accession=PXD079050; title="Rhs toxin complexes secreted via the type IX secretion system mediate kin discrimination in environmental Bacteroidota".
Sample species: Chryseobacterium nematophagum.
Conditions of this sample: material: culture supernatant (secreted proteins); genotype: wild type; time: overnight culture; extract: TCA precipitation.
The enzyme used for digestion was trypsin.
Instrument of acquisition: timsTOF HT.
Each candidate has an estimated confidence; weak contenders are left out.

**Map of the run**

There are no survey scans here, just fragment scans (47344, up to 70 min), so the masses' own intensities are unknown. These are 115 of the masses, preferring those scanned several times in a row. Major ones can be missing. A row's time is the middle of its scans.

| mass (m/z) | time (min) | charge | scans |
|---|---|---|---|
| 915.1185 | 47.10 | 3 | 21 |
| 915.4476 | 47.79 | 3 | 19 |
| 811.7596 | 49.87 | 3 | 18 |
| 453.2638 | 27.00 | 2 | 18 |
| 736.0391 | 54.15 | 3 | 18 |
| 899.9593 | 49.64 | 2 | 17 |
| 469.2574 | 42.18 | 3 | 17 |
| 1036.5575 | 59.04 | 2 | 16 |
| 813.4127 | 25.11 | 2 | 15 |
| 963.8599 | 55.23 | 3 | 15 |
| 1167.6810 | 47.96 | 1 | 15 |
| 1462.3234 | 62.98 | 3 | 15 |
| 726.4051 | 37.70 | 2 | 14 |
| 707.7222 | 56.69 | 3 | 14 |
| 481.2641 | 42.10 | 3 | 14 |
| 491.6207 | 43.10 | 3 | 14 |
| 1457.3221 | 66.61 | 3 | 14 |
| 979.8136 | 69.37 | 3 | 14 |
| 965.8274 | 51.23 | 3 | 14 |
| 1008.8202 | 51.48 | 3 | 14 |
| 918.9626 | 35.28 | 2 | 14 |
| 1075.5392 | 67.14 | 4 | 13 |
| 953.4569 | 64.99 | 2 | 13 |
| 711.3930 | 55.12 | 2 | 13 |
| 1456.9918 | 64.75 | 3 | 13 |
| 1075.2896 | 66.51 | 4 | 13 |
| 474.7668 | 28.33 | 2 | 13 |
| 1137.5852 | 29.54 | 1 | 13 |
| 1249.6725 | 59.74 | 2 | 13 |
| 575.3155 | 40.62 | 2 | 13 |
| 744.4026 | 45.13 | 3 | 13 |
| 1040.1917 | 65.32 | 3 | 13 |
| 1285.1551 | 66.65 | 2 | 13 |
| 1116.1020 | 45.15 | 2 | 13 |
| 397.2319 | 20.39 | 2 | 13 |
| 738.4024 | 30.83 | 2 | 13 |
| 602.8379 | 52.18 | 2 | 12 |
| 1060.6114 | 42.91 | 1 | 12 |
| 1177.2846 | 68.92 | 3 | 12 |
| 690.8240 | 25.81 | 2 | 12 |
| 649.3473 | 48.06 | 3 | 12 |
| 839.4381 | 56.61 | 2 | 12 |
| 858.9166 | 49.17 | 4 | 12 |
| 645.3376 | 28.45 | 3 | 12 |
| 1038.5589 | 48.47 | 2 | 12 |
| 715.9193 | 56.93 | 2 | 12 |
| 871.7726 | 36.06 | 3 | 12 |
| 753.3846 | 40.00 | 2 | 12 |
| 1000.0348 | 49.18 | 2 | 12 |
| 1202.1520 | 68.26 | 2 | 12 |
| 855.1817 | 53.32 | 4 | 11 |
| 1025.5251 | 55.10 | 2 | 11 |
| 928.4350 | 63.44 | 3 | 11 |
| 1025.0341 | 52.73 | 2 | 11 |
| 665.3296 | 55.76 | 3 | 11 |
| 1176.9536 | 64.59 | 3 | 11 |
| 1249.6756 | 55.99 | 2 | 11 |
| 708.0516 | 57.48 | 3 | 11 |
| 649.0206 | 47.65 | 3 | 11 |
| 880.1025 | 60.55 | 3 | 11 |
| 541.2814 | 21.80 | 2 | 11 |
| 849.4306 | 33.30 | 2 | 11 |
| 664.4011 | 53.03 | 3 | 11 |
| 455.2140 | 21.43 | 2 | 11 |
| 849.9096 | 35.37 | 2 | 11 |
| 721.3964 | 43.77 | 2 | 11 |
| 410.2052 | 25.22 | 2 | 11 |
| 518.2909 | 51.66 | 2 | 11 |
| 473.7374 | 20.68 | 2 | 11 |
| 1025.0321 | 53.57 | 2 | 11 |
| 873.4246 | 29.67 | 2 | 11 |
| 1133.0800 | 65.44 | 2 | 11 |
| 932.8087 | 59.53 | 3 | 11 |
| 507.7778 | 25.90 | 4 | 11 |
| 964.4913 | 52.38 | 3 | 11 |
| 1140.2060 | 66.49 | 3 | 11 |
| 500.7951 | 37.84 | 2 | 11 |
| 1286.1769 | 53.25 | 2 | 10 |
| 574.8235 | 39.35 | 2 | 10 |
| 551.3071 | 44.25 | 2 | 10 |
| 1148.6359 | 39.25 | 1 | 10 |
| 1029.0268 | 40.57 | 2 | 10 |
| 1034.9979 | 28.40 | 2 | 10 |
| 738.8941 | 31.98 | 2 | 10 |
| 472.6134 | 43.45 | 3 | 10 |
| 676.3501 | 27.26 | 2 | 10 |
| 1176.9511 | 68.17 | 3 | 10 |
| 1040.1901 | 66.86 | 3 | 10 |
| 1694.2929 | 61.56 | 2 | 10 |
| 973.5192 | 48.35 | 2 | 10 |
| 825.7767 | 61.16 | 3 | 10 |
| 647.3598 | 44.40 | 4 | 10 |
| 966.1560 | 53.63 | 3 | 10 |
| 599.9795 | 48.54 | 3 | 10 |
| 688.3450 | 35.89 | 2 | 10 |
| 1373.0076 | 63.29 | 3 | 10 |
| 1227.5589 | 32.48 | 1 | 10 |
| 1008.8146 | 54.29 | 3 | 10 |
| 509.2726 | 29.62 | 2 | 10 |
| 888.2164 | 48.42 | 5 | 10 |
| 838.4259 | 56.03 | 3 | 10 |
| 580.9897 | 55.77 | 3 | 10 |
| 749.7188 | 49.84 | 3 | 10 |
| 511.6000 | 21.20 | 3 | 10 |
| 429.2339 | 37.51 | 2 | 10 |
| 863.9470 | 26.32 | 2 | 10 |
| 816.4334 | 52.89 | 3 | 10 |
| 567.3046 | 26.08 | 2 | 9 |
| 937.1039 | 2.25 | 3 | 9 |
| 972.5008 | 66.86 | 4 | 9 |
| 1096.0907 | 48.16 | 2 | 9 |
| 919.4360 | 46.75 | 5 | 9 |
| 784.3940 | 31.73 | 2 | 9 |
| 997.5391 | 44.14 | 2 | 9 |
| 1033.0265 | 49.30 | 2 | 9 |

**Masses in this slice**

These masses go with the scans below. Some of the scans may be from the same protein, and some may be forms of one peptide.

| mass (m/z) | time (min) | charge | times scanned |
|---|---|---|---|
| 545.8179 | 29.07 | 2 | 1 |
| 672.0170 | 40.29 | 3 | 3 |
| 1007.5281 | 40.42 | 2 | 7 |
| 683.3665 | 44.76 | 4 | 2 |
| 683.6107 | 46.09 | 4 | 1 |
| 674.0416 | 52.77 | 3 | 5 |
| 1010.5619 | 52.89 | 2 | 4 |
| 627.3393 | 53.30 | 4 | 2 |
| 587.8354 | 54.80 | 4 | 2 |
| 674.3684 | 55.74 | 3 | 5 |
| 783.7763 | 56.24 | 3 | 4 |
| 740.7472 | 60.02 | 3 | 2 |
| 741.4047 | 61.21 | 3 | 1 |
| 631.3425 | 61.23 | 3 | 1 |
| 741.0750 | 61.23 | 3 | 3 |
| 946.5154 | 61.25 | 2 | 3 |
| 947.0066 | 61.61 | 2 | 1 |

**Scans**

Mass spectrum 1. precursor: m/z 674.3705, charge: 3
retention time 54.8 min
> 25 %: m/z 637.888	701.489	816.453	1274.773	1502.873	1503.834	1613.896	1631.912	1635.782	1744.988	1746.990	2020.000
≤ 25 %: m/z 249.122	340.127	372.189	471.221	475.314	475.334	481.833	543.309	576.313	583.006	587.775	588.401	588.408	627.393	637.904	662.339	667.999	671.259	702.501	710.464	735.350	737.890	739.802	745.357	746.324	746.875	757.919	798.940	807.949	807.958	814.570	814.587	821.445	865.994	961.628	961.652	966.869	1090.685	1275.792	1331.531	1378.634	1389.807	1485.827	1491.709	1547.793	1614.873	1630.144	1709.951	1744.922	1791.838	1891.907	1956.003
Fragment assignments:
y5 588.408
y6 +L 701.489
y7 +I 814.570
y8 +F 961.652
y9 +E 1090.685
y11 +PS 1274.773
y11^2 637.888
y12 +N[Deamidated] 1389.807
y13 +N 1503.834
y14 +Q 1631.912
y14^2 816.453
y15 +L 1744.988
y13-18 1485.827
y14-18 1613.896
y14-17 1614.873
y14-17^2 807.949
b3-18 372.189
a2 249.122
internal LQNN[Deamidated] 471.221
Rank 1: EFLQNN[Deamidated]PSEFILLSIKK (prob. 75%) or EFLQN[Deamidated]NPSEFILLSIKK (prob. 20%)
Same sequence; the site is what is uncertain.
Source protein: 1-phosphatidylinositol phosphodiesterase (D1632_04085, A0A3M7LGE2)

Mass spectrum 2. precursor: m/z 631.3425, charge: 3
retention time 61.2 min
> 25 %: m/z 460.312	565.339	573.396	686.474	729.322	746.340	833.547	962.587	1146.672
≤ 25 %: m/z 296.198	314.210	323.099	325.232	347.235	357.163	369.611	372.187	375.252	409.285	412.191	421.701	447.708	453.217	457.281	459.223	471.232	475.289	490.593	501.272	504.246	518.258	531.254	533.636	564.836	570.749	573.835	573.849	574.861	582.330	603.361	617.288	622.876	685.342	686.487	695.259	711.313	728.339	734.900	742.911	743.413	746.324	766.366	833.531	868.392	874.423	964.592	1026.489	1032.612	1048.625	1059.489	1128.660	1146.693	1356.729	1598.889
Fragment assignments:
y3 +SIK 347.235
y4 +L 460.312
y5 +L 573.396
y6 +I 686.487
y7 +F 833.547
y8 +E 962.587
y10 +PS 1146.672
y10^2 573.835
b4 518.258
b6 +NN 746.340
b9 +PSE 1059.489
y9-17 1032.612
y10-18 1128.660
y10-18^2 564.836
y10-17^2 565.339
y12-18 1356.729
y13-18^2 742.911
y13-17^2 743.413
y14-17 1598.889
b3-18 372.187
b6-18 728.339
b6-17 729.322
Rank 1: EFLQNNPSEFILLSIK (prob. 99%)
Source protein: 1-phosphatidylinositol phosphodiesterase (D1632_04085, A0A3M7LGE2)

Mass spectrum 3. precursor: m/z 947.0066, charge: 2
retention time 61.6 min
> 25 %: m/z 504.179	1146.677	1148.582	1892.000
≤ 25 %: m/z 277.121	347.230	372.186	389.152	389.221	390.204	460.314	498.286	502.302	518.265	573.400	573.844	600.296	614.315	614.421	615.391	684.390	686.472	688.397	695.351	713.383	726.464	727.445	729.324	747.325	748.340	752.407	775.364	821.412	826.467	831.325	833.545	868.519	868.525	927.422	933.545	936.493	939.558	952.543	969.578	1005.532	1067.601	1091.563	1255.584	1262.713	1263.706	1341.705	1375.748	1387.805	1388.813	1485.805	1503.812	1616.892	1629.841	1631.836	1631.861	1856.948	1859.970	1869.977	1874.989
Against scan 2, the neutral mass is about 0.99 Da heavier. Recurring here: scan 2's b4, y3, y4, y5, y6, y7, y10 and y10^2. Shifted by that mass: scan 2's b6 to 747.325.
Fragment assignments:
y3 +SIK 347.230
y4 +L 460.314
y5 +L 573.400
y6 +I 686.472
y7 +F 833.545
y10 +PSE 1146.677
y10^2 573.844
y12 +NN[Deamidated] 1375.748
y13 +Q 1503.812
y13^2 752.407
y14 +L 1616.892
b2 +EF 277.121
b3 +L 390.204
b4 +Q 518.265
b6 +NN[Deamidated] 747.325
y13-18 1485.805
b3-18 372.186
b6-18 729.324
internal FLQ 389.221
Rank 1: EFLQNN[Deamidated]PSEFILLSIK (prob. 60%) or EFLQN[Deamidated]NPSEFILLSIK (prob. 35%)
Same sequence; the site is what is uncertain.
Source protein: 1-phosphatidylinositol phosphodiesterase (D1632_04085, A0A3M7LGE2)

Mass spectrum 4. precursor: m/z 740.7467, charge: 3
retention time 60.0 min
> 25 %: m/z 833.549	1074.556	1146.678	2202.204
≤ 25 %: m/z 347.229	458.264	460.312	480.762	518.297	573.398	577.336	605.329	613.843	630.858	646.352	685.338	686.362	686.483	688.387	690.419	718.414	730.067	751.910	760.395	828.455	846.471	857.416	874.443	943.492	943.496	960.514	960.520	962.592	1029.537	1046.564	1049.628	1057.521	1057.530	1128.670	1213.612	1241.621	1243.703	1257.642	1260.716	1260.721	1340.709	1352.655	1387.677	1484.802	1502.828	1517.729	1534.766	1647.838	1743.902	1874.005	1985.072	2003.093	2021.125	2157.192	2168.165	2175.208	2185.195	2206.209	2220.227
Against scan 2, this peptide measures about 328.21 Da heavier. Shared peaks include scan 2's y3, y4, y5, y6, y7, y8 and y10. Shifted by that mass: scan 2's b4 to 846.471 (b7 here), b6 to 1074.556 (b9 here), b9 to 1387.677 (b12 here).
Fragment assignments:
y3 +SIK 347.229
y4 +L 460.312
y5 +L 573.398
y6 +I 686.483
y7 +F 833.549
y8 +E 962.592
y9 +S 1049.628
y10 +P 1146.678
y11 +N 1260.721
y11^2 630.858
y13 +QN 1502.828
y13^2 751.910
b4 458.264
b5 +F 605.329
b6 +L 718.414
b7 +Q 846.471
b8 +N 960.514
b8^2 480.762
b9 +N 1074.556
b12 +PSE 1387.677
b13 +F 1534.766
b14 +I 1647.838
b16 +LL 1874.005
y10-18 1128.670
y11-17 1243.703
y13-18 1484.802
y17-17 2003.093
b7-18 828.455
b8-17 943.492
b9-17 1057.530
b11-17 1241.621
b12-18^2 685.338
b13-17 1517.729
b15-17 1743.902
a5 577.336
a6 690.419
a9 1046.564
prec 2220.227
internal IKEF 518.297
Rank 1: SIKEFLQNNPSEFILLSIK (prob. 99%)
Source protein: 1-phosphatidylinositol phosphodiesterase (D1632_04085, A0A3M7LGE2)

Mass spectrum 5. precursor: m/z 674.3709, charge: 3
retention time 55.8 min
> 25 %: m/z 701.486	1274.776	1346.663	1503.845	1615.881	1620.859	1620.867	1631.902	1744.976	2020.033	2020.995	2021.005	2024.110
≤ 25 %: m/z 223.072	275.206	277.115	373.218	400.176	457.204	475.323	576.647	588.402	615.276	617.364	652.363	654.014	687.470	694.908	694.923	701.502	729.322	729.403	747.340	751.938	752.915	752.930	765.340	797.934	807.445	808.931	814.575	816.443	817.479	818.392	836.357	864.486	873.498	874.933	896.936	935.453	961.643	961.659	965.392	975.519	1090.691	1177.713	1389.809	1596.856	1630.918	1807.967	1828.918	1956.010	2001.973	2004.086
Fragment assignments:
y2 +KK 275.206
y4 +SI 475.323
y5 +L 588.402
y6 +L 701.486
y7 +I 814.575
y8 +F 961.643
y9 +E 1090.691
y10 +S 1177.713
y11 +P 1274.776
y12^2 +N 694.908
y13^2 +N 751.938
y14 +Q[Deamidated] 1631.902
y14^2 816.443
y15 +L 1744.976
b2 +EF 277.115
b6 747.340
y14-18^2 807.445
y15-17^2 864.486
b5-18 615.276
b6-18 729.322
Rank 1: EFLQ[Deamidated]NNPSEFILLSIKK (prob. 80%) or EFLQN[Deamidated]NPSEFILLSIKK (prob. 15%)
Same sequence; the site is what is uncertain.
Source protein: 1-phosphatidylinositol phosphodiesterase (D1632_04085, A0A3M7LGE2)

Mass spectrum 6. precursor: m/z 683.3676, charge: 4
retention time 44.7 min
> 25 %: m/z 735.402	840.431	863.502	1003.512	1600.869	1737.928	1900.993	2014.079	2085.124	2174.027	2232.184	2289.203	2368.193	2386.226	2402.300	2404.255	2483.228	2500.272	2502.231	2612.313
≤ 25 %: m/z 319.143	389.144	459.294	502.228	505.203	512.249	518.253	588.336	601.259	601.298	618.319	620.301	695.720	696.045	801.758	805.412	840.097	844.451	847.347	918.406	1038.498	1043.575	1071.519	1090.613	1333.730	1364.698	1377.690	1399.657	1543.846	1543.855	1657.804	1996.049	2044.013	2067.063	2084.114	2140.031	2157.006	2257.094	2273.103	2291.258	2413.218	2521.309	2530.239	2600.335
Fragment assignments:
y4 459.294
y5 +E 588.336
y6 +F 735.402
y7 +K 863.502
y9 +NL 1090.613
y11 +NQ[Deamidated] 1333.730
y13 +PI 1543.846
y14 +G 1600.869
y15 +H 1737.928
y16 +Y 1900.993
y17 +I 2014.079
y18 +A 2085.124
y18^3 695.720
y19 +F 2232.184
y20 +G 2289.203
y21^3 +N 801.758
y22^3 +D 840.097
b18 1996.049
y22-18 2500.272
b21-18 2368.193
internal NGF 319.143
y22^3 13C 840.431
Rank 1: VIDNGFAIYHGPINQ[Deamidated]NLKFENVVK (prob. 50%) or VIDNGFAIYHGPIN[Deamidated]QNLKFENVVK (prob. 30%) or VIDNGFAIYHGPINQNLKFENVVK at M+1 (prob. 10%)
Source protein: 1-phosphatidylinositol phosphodiesterase (D1632_04085, A0A3M7LGE2)

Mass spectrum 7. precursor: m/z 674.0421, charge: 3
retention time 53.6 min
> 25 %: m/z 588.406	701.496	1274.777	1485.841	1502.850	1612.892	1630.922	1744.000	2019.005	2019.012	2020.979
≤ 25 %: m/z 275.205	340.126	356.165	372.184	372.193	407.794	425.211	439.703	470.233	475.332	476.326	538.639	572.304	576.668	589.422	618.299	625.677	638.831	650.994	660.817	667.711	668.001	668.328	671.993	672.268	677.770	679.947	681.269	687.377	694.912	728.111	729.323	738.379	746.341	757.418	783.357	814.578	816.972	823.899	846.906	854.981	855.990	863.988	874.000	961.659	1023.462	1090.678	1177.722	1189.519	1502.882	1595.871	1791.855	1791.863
Against scan 2, the neutral mass is about 128.10 Da heavier. Recurring here: that scan's b6. Shifted by that mass: that scan's y3 to 475.332 (y4 here), y4 to 588.406 (y5 here), y5 to 701.496 (y6 here), y6 to 814.578 (y7 here), y7 to 961.659 (y8 here).
Fragment assignments:
y2 +KK 275.205
y4 +SI 475.332
y5 +L 588.406
y6 +L 701.496
y7 +I 814.578
y7^2 407.794
y8 +F 961.659
y9 +E 1090.678
y10 +S 1177.722
y11 +P 1274.777
y12^2 +N 694.912
y13 +N 1502.850
y14 +Q 1630.922
y15 +L 1744.000
b6 746.341
y13-17 1485.841
y14-18 1612.892
y15-17^2 863.988
b3-18 372.193
b6-17 729.323
b10-17 1189.519
internal PSEFIL 687.377
Rank 1: EFLQNNPSEFILLSIKK (prob. 99%)
Source protein: 1-phosphatidylinositol phosphodiesterase (D1632_04085, A0A3M7LGE2)

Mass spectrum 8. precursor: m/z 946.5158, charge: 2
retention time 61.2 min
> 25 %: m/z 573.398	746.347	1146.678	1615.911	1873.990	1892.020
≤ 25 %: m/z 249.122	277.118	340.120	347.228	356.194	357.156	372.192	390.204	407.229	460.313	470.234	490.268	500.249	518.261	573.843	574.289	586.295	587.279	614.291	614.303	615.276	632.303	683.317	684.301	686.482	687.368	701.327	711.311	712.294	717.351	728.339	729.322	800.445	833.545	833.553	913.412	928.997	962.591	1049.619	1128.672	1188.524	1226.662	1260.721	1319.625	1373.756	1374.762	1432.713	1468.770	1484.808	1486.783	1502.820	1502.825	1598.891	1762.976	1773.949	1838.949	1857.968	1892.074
Same neutral mass as scan 2, at another charge and at about the same time. Shared peaks include scan 2's y3, y4, y5, y6, y7, y8, y10 and y10^2.
Fragment assignments:
y3 +SIK 347.228
y4 +L 460.313
y5 +L 573.398
y6 +I 686.482
y7 +F 833.553
y8 +E 962.591
y9 +S 1049.619
y10 +P 1146.678
y10^2 573.843
y11 +N 1260.721
y12 +N 1374.762
y13 +Q 1502.820
y14 +L 1615.911
y15 +F 1762.976
b2 +EF 277.118
b3 +L 390.204
b4 +Q 518.261
b5 +N 632.303
b6 +N 746.347
b11 1319.625
b12 +L 1432.713
y10-18 1128.672
y13-18 1484.808
y14-17 1598.891
b3-18 372.192
b4-18 500.249
b5-18 614.291
b5-17 615.276
b6-18 728.339
b6-17 729.322
b8-17 913.412
b10-18 1188.524
a2 249.122
a4 490.268
prec 1892.020
internal LQN 356.194
internal LQNN 470.234
internal PSEFI 574.289
internal PSEFIL 687.368
Rank 1: EFLQNNPSEFILLSIK (prob. 99%)
Source protein: 1-phosphatidylinositol phosphodiesterase (D1632_04085, A0A3M7LGE2)

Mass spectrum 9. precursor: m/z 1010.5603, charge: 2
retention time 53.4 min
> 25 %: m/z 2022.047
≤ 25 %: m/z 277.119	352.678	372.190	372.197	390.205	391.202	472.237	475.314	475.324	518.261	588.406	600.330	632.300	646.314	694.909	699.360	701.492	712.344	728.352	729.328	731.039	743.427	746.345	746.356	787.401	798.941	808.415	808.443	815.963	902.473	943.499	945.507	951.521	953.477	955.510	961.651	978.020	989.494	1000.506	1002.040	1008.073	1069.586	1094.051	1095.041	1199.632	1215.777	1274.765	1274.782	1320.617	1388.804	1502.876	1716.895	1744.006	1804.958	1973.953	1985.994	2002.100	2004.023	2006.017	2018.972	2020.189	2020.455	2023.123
The same neutral mass as scan 7, in a different charge state and at about the same time. Recurring here: scan 7's y4, y5, y6, y8, y11, y12^2, y13 and y15.
Fragment assignments:
y4 475.324
y5 +L 588.406
y6 +L 701.492
y8 +FI 961.651
y11 +PSE 1274.765
y12 +N 1388.804
y12^2 694.909
y13 +N 1502.876
y14^2 +Q 815.963
y15 +L 1744.006
b2 +EF 277.119
b3 +L 390.205
b4 +Q 518.261
b5 +N 632.300
b6 +N 746.345
y13-17^2 743.427
b3-18 372.190
b6-17 729.328
prec-17^2 1002.040
Rank 1: EFLQNNPSEFILLSIKK (prob. 99%)
Source protein: 1-phosphatidylinositol phosphodiesterase (D1632_04085, A0A3M7LGE2)

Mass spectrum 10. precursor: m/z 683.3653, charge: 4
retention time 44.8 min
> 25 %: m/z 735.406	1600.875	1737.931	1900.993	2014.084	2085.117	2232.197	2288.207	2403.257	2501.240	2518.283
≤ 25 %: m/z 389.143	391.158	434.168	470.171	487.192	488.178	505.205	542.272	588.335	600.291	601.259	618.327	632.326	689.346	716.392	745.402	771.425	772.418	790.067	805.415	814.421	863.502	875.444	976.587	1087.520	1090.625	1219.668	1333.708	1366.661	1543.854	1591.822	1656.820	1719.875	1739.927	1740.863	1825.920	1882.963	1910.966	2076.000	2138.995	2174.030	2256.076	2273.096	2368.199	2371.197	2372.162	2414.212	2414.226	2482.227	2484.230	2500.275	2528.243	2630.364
Fragment assignments:
y5 588.335
y6 +F 735.406
y7 +K 863.502
y8 +L 976.587
y9 +N 1090.625
y10 +Q[Deamidated] 1219.668
y11 +N 1333.708
y13 +PI 1543.854
y14 +G 1600.875
y15 +H 1737.931
y16 +Y 1900.993
y17 +I 2014.084
y18 +A 2085.117
y19 +F 2232.197
y21 +NG 2403.257
y22 +D 2518.283
y22-18 2500.275
y22-17 2501.240
b21-18 2368.199
internal DNGF 434.168
Rank 1: VIDNGFAIYHGPINQ[Deamidated]NLKFENVVK (prob. 85%) or VIDNGFAIYHGPIN[Deamidated]QNLKFENVVK (prob. 5%) or VIDNGFAIYHGPINQN[Deamidated]LKFENVVK (prob. 5%)
Same sequence; the site is what is uncertain.
Source protein: 1-phosphatidylinositol phosphodiesterase (D1632_04085, A0A3M7LGE2)

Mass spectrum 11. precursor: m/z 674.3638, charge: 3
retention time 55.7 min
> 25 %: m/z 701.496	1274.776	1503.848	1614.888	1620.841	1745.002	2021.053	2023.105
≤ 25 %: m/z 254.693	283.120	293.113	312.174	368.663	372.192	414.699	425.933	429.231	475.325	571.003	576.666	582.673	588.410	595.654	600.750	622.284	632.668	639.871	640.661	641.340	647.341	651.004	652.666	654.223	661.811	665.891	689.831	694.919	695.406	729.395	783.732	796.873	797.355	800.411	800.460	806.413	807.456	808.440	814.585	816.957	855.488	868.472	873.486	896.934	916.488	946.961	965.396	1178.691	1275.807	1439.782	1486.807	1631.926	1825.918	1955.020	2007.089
Compared with scan 9, this peptide measures about 0.96 Da heavier. The peaks in common include that scan's y4, y5, y6 and y11. Moved by the same mass, divided by the ion's charge: that scan's y12^2 to 695.406, y13 to 1503.848, y15 to 1745.002.
Fragment assignments:
y4 475.325
y5 +L 588.410
y6 +L 701.496
y7 +I 814.585
y11 1274.776
y12^2 +N[Deamidated] 695.406
y13 +N 1503.848
y15 +LQ 1745.002
y13-17 1486.807
y14-17 1614.888
y14-18^2 807.456
b3-18 372.192
Rank 1: EFLQNN[Deamidated]PSEFILLSIKK (prob. 55%) or EFLQN[Deamidated]NPSEFILLSIKK (prob. 30%)
Same sequence; the site is what is uncertain.
Source protein: 1-phosphatidylinositol phosphodiesterase (D1632_04085, A0A3M7LGE2)

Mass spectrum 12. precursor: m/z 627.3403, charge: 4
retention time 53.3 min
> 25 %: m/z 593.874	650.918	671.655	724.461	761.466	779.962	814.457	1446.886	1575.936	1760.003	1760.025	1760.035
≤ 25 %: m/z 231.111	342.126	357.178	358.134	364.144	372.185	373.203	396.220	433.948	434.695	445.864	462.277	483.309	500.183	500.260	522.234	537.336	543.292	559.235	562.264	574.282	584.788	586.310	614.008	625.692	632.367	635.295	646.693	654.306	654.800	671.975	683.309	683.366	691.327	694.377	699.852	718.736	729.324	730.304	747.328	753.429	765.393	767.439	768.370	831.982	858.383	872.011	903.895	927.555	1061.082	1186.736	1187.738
Fragment assignments:
y5 632.367
y9^2 537.336
y10 +L 1186.736
y10^2 593.874
y11^3 +I 433.948
y12 +F 1446.886
y13 +E 1575.936
y14^2 +S 831.982
y15 +P 1760.025
b6 747.328
y13-17^2 779.962
y15-17^2 872.011
b3-18 372.185
b6-18 729.324
b6-17 730.304
internal LQ[Deamidated]N 357.178
internal Q[Deamidated]NN 358.134
y10 13C 1187.738
Rank 1: EFLQ[Deamidated]NNPSEFILLSIKKEDLK (prob. 40%) or EFLQNN[Deamidated]PSEFILLSIKKEDLK (prob. 25%) or EFLQN[Deamidated]NPSEFILLSIKKEDLK (prob. 25%)
Same sequence; the site is what is uncertain.
Source protein: 1-phosphatidylinositol phosphodiesterase (D1632_04085, A0A3M7LGE2)

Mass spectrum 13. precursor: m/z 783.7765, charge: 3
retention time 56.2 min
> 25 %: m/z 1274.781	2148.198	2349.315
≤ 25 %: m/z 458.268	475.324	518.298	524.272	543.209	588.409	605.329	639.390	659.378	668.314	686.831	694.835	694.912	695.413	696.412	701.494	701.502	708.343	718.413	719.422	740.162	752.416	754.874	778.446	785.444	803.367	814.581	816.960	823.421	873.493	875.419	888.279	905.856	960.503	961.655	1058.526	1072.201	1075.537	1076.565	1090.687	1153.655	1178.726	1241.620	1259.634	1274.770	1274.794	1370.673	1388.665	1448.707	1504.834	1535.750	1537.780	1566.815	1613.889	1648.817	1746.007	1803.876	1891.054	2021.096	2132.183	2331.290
Fragment assignments:
y4 475.324
y5 +L 588.409
y6 +L 701.494
y7 +I 814.581
y8 +F 961.655
y9 +E 1090.687
y11 +PS 1274.770
y12^2 +N[Deamidated] 695.413
y13^2 +N 752.416
y17 2021.096
b4 458.268
b5 +F 605.329
b6 +L 718.413
b8 +QN 960.503
b9 +N[Deamidated] 1075.537
b11 +PS 1259.634
b12 +E 1388.665
b12^2 694.835
b13 +F 1535.750
b14 +I 1648.817
y14-18 1613.889
y18-17 2132.183
b9-17 1058.526
b11-18 1241.620
b12-18 1370.673
prec 2349.315
internal IKEF 518.298
Rank 1: SIKEFLQNN[Deamidated]PSEFILLSIKK (prob. 40%) or SIKEFLQN[Deamidated]NPSEFILLSIKK (prob. 40%) or SIKEFLQ[Deamidated]NNPSEFILLSIKK (prob. 20%)
Same sequence; the site is what is uncertain.
Source protein: 1-phosphatidylinositol phosphodiesterase (D1632_04085, A0A3M7LGE2)

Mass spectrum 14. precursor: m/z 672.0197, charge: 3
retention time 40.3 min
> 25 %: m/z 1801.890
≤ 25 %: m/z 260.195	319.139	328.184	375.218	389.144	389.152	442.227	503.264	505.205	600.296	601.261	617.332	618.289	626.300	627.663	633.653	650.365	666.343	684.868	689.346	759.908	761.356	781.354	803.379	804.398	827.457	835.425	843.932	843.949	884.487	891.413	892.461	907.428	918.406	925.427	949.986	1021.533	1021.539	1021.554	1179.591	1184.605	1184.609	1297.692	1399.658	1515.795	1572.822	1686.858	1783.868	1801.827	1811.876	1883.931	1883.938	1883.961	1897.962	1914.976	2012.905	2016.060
Compared with scan 10, this peptide measures about 716.39 Da lighter. Shifted by that mass: that scan's y8 to 260.195 (y2 here), y13 to 827.457 (y7 here), y14 to 884.487 (y8 here), y15 to 1021.539 (y9 here), y16 to 1184.605 (y10 here).
Fragment assignments:
y2 +LK 260.195
y3 +N[Deamidated] 375.218
y5 +NQ 617.332
y7 +PI 827.457
y8 +G 884.487
y9 +H 1021.539
y10 +Y 1184.605
y11 +I 1297.692
y12^2 +A 684.868
y13 +F 1515.795
y14 +G 1572.822
y15 +N 1686.858
y15^2 843.932
y16 +D 1801.890
y17 +I 1914.976
b3 +VID 328.184
b4 +N 442.227
y5-17 600.296
y15-17^2 835.425
y16-18 1783.868
y17-17 1897.962
prec-17^3 666.343
internal NGF 319.139
Rank 1: VIDNGFAIYHGPINQN[Deamidated]LK (prob. 70%) or VIDNGFAIYHGPINQ[Deamidated]NLK (prob. 20%) or VIDNGFAIYHGPIN[Deamidated]QNLK (prob. 5%)
Same sequence; the site is what is uncertain.
Source protein: 1-phosphatidylinositol phosphodiesterase (D1632_04085, A0A3M7LGE2)

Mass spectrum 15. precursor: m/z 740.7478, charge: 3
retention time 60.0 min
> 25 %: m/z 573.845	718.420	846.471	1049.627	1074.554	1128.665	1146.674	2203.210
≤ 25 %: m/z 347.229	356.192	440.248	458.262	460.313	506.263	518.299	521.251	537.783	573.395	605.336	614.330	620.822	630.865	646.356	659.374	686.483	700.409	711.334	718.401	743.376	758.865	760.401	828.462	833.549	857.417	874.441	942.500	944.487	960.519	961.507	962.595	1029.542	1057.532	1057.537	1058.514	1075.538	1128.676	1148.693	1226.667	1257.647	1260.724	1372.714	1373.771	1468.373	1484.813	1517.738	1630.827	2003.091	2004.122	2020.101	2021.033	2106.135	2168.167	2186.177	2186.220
Same precursor as scan 4 and at about the same time. Recurring here: that scan's y5, y6, y7, y8, y9, y10, y11 and y11^2.
Fragment assignments:
y3 +SIK 347.229
y4 +L 460.313
y5 +L 573.395
y6 +I 686.483
y7 +F 833.549
y8 +E 962.595
y9 +S 1049.627
y10 +P 1146.674
y10^2 573.845
y11 +N 1260.724
y11^2 630.865
y17 2020.101
b4 458.262
b5 +F 605.336
b6 +L 718.420
b7 +Q 846.471
b8 +N 960.519
b9 +N 1074.554
b9^2 537.783
y10-18 1128.665
y13-18 1484.813
y17-17 2003.091
b4-18 440.248
b6-18 700.409
b7-18 828.462
b8-18 942.500
b9-17 1057.532
b11-18^2 620.822
b13-17 1517.738
b13-18^2 758.865
b14-17 1630.827
internal LQN 356.192
internal IKEF 518.299
Rank 1: SIKEFLQNNPSEFILLSIK (prob. 99%)
Source protein: 1-phosphatidylinositol phosphodiesterase (D1632_04085, A0A3M7LGE2)

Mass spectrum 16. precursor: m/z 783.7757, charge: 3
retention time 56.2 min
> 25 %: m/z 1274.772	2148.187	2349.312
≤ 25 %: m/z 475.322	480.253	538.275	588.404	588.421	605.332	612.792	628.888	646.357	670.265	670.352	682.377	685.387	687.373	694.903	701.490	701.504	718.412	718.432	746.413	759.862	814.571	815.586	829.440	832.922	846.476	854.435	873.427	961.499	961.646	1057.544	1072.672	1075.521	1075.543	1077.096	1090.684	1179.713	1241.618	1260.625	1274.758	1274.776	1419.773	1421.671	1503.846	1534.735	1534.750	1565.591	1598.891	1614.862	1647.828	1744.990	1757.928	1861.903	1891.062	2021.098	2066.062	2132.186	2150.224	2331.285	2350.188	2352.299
Relative to scan 15, this peptide measures about 129.08 Da heavier. Recurring here: that scan's b5, b6 and b7.
Fragment assignments:
y4 475.322
y5 +L 588.404
y6 +L 701.490
y7 +I 814.571
y8 +F 961.646
y9 +E 1090.684
y11 +PS 1274.772
y12^2 +N 694.903
y13 +N[Deamidated] 1503.846
y15 +LQ 1744.990
y17 +EF 2021.098
b5 605.332
b6 +L 718.412
b7 +Q 846.476
b8 +N[Deamidated] 961.499
b9 +N 1075.543
b9^2 538.275
y9-18 1072.672
y11-18^2 628.888
y14-17 1614.862
y18-17 2132.186
b7-17 829.440
b9-18 1057.544
b11-18 1241.618
b13-17^2 759.862
prec 2349.312
internal PSEFIL 687.373
Rank 1: SIKEFLQN[Deamidated]NPSEFILLSIKK (prob. 98%)
Source protein: 1-phosphatidylinositol phosphodiesterase (D1632_04085, A0A3M7LGE2)

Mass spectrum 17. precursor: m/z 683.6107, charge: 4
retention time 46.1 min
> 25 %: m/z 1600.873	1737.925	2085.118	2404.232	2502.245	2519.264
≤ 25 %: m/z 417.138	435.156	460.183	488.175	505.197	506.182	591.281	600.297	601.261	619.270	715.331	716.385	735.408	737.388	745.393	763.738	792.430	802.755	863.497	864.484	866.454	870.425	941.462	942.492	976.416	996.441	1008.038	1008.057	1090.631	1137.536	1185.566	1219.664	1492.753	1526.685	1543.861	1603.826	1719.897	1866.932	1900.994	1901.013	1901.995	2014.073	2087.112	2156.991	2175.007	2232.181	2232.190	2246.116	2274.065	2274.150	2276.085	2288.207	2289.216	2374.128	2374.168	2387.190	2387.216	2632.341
Against scan 10, this peptide measures about 0.98 Da heavier. Recurring here: that scan's y10, y13, y14, y15, y16, y17, y18 and y19. Shifted by that mass: scan 10's y21 to 2404.232, y22 to 2519.264.
Fragment assignments:
y6 735.408
y7 +K 863.497
y9 +NL 1090.631
y10 +Q[Deamidated] 1219.664
y13 +PIN 1543.861
y14 +G 1600.873
y15 +H 1737.925
y16 +Y 1900.994
y17 +I 2014.073
y18 +A 2085.118
y19 +F 2232.181
y20 +G 2289.216
y20^3 763.738
y21 +N[Deamidated] 2404.232
y22 +D 2519.264
y23 +I 2632.341
b21 2387.190
y14-17^2 792.430
y15-18 1719.897
y16-17^2 942.492
y21-17 2387.216
y22-17 2502.245
b21-17^2 1185.566
Rank 1: VIDN[Deamidated]GFAIYHGPINQ[Deamidated]NLKFENVVK (prob. 60%) or VIDNGFAIYHGPINQ[Deamidated]NLKFENVVK at M+1 (prob. 10%) or VIDN[Deamidated]GFAIYHGPIN[Deamidated]QNLKFENVVK (prob. 5%)
Source protein: 1-phosphatidylinositol phosphodiesterase (D1632_04085, A0A3M7LGE2), if the peptide is right

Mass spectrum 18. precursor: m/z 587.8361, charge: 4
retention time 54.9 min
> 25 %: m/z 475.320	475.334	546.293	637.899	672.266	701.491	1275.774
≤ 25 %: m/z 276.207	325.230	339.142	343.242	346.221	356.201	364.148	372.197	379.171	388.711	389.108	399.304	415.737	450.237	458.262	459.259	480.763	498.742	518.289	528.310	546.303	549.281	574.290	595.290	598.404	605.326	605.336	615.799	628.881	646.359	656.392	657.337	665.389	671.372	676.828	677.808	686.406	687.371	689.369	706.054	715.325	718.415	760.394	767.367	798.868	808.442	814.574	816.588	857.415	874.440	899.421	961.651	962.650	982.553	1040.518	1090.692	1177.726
Relative to scan 16, the neutral mass is about 0.99 Da lighter. The peaks in common include that scan's b5, b6, y4, y6, y7, y8 and y9.
Fragment assignments:
y4 475.320
y6 +LL 701.491
y7 +I 814.574
y8 +F 961.651
y9 +E 1090.692
y10 +S 1177.726
y11^2 +P 637.899
b4 458.262
b5 +F 605.326
b6 +L 718.415
b8^2 +QN 480.763
y11-18^2 628.881
y12-17^2 686.406
internal SEF 364.148
internal PSEFI 574.290
internal PSEFIL 687.371
Rank 1: SIKEFLQNNPSEFILLSIKK (prob. 99%)
Source protein: 1-phosphatidylinositol phosphodiesterase (D1632_04085, A0A3M7LGE2)

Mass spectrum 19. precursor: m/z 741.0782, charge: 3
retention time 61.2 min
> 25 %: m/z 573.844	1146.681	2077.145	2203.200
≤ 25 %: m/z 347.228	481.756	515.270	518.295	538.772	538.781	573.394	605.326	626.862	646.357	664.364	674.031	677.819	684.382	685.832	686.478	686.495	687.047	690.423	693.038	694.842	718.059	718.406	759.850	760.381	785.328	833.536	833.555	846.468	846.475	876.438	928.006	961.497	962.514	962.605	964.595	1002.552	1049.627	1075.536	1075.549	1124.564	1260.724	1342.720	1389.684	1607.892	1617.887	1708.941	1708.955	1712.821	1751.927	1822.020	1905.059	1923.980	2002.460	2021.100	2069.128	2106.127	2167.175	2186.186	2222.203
Against scan 15, this peptide measures about 0.99 Da heavier. Recurring here: scan 15's y5, y6, y7, y8, y9, y10, y10^2 and y11. Shifted by that mass: that scan's b8 to 961.497, b9 to 1075.536, y17 to 2021.100.
Fragment assignments:
y3 +SIK 347.228
y5 +LL 573.394
y6 +I 686.478
y7 +F 833.555
y8 +E 962.605
y9 +S 1049.627
y10 +P 1146.681
y10^2 573.844
y11 +N 1260.724
y17 2021.100
b5 605.326
b6 +L 718.406
b7 +Q 846.475
b8 +N[Deamidated] 961.497
b9 +N 1075.536
b12^2 +PSE 694.842
y17-17^2 1002.552
b12-18^2 685.832
b13-17^2 759.850
a6 690.423
internal IKEF 518.295
Rank 1: SIKEFLQN[Deamidated]NPSEFILLSIK (prob. 95%)
Source protein: 1-phosphatidylinositol phosphodiesterase (D1632_04085, A0A3M7LGE2)

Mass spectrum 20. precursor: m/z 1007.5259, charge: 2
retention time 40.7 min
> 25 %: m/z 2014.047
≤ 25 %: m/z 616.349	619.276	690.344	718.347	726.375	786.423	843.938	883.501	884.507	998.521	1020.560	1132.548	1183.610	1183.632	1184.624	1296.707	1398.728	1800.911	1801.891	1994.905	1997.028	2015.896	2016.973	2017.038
Fragment assignments:
y5 616.349
y8 +GPI 883.501
y9 +H 1020.560
y10 +Y 1183.632
y11 +I 1296.707
y14^2 +GFA 786.423
y15^2 +N[Deamidated] 843.938
y16 +D 1801.891
b7 718.347
b13 1398.728
prec-18^2 998.521
prec 2014.047
Rank 1: VIDN[Deamidated]GFAIYHGPINQNLK (prob. 90%)
Source protein: 1-phosphatidylinositol phosphodiesterase (D1632_04085, A0A3M7LGE2)

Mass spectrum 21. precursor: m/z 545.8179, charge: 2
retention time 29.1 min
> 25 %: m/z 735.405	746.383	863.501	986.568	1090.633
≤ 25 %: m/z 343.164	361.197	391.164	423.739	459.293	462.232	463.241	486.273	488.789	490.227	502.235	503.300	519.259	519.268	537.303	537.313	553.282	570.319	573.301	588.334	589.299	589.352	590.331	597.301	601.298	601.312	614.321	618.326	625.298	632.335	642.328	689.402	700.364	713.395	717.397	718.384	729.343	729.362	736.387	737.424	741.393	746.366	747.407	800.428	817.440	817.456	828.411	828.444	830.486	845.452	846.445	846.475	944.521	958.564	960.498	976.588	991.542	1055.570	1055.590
Compared with scan 10, the neutral mass is about 1639.81 Da lighter. Recurring here: that scan's y5, y6, y7 and y8.
Fragment assignments:
y4 459.293
y5 +E 588.334
y6 +F 735.405
y7 +K 863.501
y8 +L 976.588
b4 503.300
b5 +E 632.335
b6 +N 746.383
b7 +V 845.452
b8 +V 944.521
y5-18 570.319
y6-18 717.397
y6-17 718.384
y7-17 846.475
y7-17^2 423.739
y8-18 958.564
b4-17 486.273
b6-17 729.362
a7 817.456
prec-17^2 537.303
prec 1090.633
internal ENV 343.164
internal FEN 391.164
internal FENV 490.227
internal KFEN 519.259
Rank 1: NLKFENVVK (prob. 99%)
Source protein: 1-phosphatidylinositol phosphodiesterase (D1632_04085, A0A3M7LGE2)

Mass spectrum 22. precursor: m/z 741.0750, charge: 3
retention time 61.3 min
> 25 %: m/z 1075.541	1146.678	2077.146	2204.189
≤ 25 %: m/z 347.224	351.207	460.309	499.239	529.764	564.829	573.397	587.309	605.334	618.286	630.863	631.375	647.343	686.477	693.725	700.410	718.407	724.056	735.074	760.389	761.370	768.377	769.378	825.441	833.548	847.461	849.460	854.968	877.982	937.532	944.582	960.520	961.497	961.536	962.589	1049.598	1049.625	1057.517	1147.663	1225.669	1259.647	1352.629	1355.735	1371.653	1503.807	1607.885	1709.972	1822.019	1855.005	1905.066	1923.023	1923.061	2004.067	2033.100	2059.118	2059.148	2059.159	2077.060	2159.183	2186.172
The same precursor as scan 19 and at about the same time. A modification may sit on another residue here, which would move the fragments between the two sites. Recurring here: scan 19's b9, y3, y5, y6, y7, y8, y9 and y10.
Fragment assignments:
y3 +SIK 347.224
y4 +L 460.309
y5 +L 573.397
y6 +I 686.477
y7 +F 833.548
y8 +E 962.589
y9 +S 1049.625
y10 +P 1146.678
y11^2 +N 630.863
y13 +Q[Deamidated]N 1503.807
b5 605.334
b6 +L 718.407
b7 +Q[Deamidated] 847.461
b8 +N 961.497
b9 +N 1075.541
b11 +PS 1259.647
b13^2 +EF 768.377
y8-18 944.582
y10-18^2 564.829
y17-17 2004.067
b5-18 587.309
b6-18 700.410
b9-18 1057.517
b9-17^2 529.764
b12-17 1371.653
prec-18^3 735.074
Rank 1: SIKEFLQ[Deamidated]NNPSEFILLSIK (prob. 95%)
Source protein: 1-phosphatidylinositol phosphodiesterase (D1632_04085, A0A3M7LGE2)

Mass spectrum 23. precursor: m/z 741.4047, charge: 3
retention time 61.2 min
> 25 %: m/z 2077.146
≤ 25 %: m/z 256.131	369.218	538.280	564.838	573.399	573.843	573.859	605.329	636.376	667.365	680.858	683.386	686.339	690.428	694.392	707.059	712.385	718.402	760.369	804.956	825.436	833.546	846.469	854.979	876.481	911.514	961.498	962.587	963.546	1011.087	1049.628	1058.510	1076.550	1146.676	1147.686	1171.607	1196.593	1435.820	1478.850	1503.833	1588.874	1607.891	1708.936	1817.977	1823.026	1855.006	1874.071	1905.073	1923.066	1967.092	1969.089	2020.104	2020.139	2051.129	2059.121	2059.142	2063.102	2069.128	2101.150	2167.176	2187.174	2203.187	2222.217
Fragment assignments:
y5 573.399
y7 +FI 833.546
y8 +E 962.587
y9 +S 1049.628
y10 +P 1146.676
y10^2 573.843
b5 605.329
b6 +L 718.402
b7 +Q 846.469
b8 +N[Deamidated] 961.498
y10-18^2 564.838
b9-18 1058.510
Rank 1: SIKEFLQN[Deamidated]N[Deamidated]PSEFILLSIK (prob. 45%) or SIKEFLQN[Deamidated]NPSEFILLSIK at M+1 (prob. 40%)
The 1 Da shift has two readings: isotope or deamidation.
Source protein: 1-phosphatidylinositol phosphodiesterase (D1632_04085, A0A3M7LGE2)

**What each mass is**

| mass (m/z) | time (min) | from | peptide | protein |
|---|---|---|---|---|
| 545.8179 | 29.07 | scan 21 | NLKFENVVK | 1-phosphatidylinositol phosphodiesterase (A0A3M7LGE2) |
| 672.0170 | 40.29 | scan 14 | VIDNGFAIYHGPINQN[Deamidated]LK (site uncertain) | 1-phosphatidylinositol phosphodiesterase (A0A3M7LGE2) |
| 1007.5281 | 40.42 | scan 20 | VIDN[Deamidated]GFAIYHGPINQNLK | 1-phosphatidylinositol phosphodiesterase (A0A3M7LGE2) |
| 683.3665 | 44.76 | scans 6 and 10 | VIDNGFAIYHGPINQ[Deamidated]NLKFENVVK (site uncertain) | 1-phosphatidylinositol phosphodiesterase (A0A3M7LGE2) |
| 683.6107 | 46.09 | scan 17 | VIDN[Deamidated]GFAIYHGPINQ[Deamidated]NLKFENVVK (uncertain) | 1-phosphatidylinositol phosphodiesterase (A0A3M7LGE2), if the peptide is right |
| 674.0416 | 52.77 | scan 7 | EFLQNNPSEFILLSIKK | 1-phosphatidylinositol phosphodiesterase (A0A3M7LGE2) |
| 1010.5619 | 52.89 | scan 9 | EFLQNNPSEFILLSIKK | 1-phosphatidylinositol phosphodiesterase (A0A3M7LGE2) |
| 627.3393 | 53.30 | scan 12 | EFLQ[Deamidated]NNPSEFILLSIKKEDLK (site uncertain) | 1-phosphatidylinositol phosphodiesterase (A0A3M7LGE2) |
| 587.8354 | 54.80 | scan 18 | SIKEFLQNNPSEFILLSIKK | 1-phosphatidylinositol phosphodiesterase (A0A3M7LGE2) |
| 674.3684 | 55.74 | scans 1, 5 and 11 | EFLQ[Deamidated]NNPSEFILLSIKK (site uncertain) | 1-phosphatidylinositol phosphodiesterase (A0A3M7LGE2) |
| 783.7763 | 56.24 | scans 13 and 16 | SIKEFLQN[Deamidated]NPSEFILLSIKK | 1-phosphatidylinositol phosphodiesterase (A0A3M7LGE2) |
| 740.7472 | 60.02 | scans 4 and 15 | SIKEFLQNNPSEFILLSIK | 1-phosphatidylinositol phosphodiesterase (A0A3M7LGE2) |
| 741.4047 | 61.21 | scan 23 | SIKEFLQN[Deamidated]N[Deamidated]PSEFILLSIK (uncertain) | 1-phosphatidylinositol phosphodiesterase (A0A3M7LGE2) |
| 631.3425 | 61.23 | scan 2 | EFLQNNPSEFILLSIK | 1-phosphatidylinositol phosphodiesterase (A0A3M7LGE2) |
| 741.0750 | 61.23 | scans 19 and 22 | SIKEFLQN[Deamidated]NPSEFILLSIK | 1-phosphatidylinositol phosphodiesterase (A0A3M7LGE2) |
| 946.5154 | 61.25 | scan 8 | EFLQNNPSEFILLSIK | 1-phosphatidylinositol phosphodiesterase (A0A3M7LGE2) |
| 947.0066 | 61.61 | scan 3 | EFLQNN[Deamidated]PSEFILLSIK (site uncertain) | 1-phosphatidylinositol phosphodiesterase (A0A3M7LGE2) |

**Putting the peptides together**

- Scans 1, 2, 3, 4, 5, 6, 7, 8, 9, 10, 11, 12, 13, 14, 15, 16, 18, 19, 20, 21, 22 and 23: 8 peptides of 1-phosphatidylinositol phosphodiesterase (D1632_04085, A0A3M7LGE2). These scans cover residues 110-157 of its 331 residues. Scan 17 may belong here too.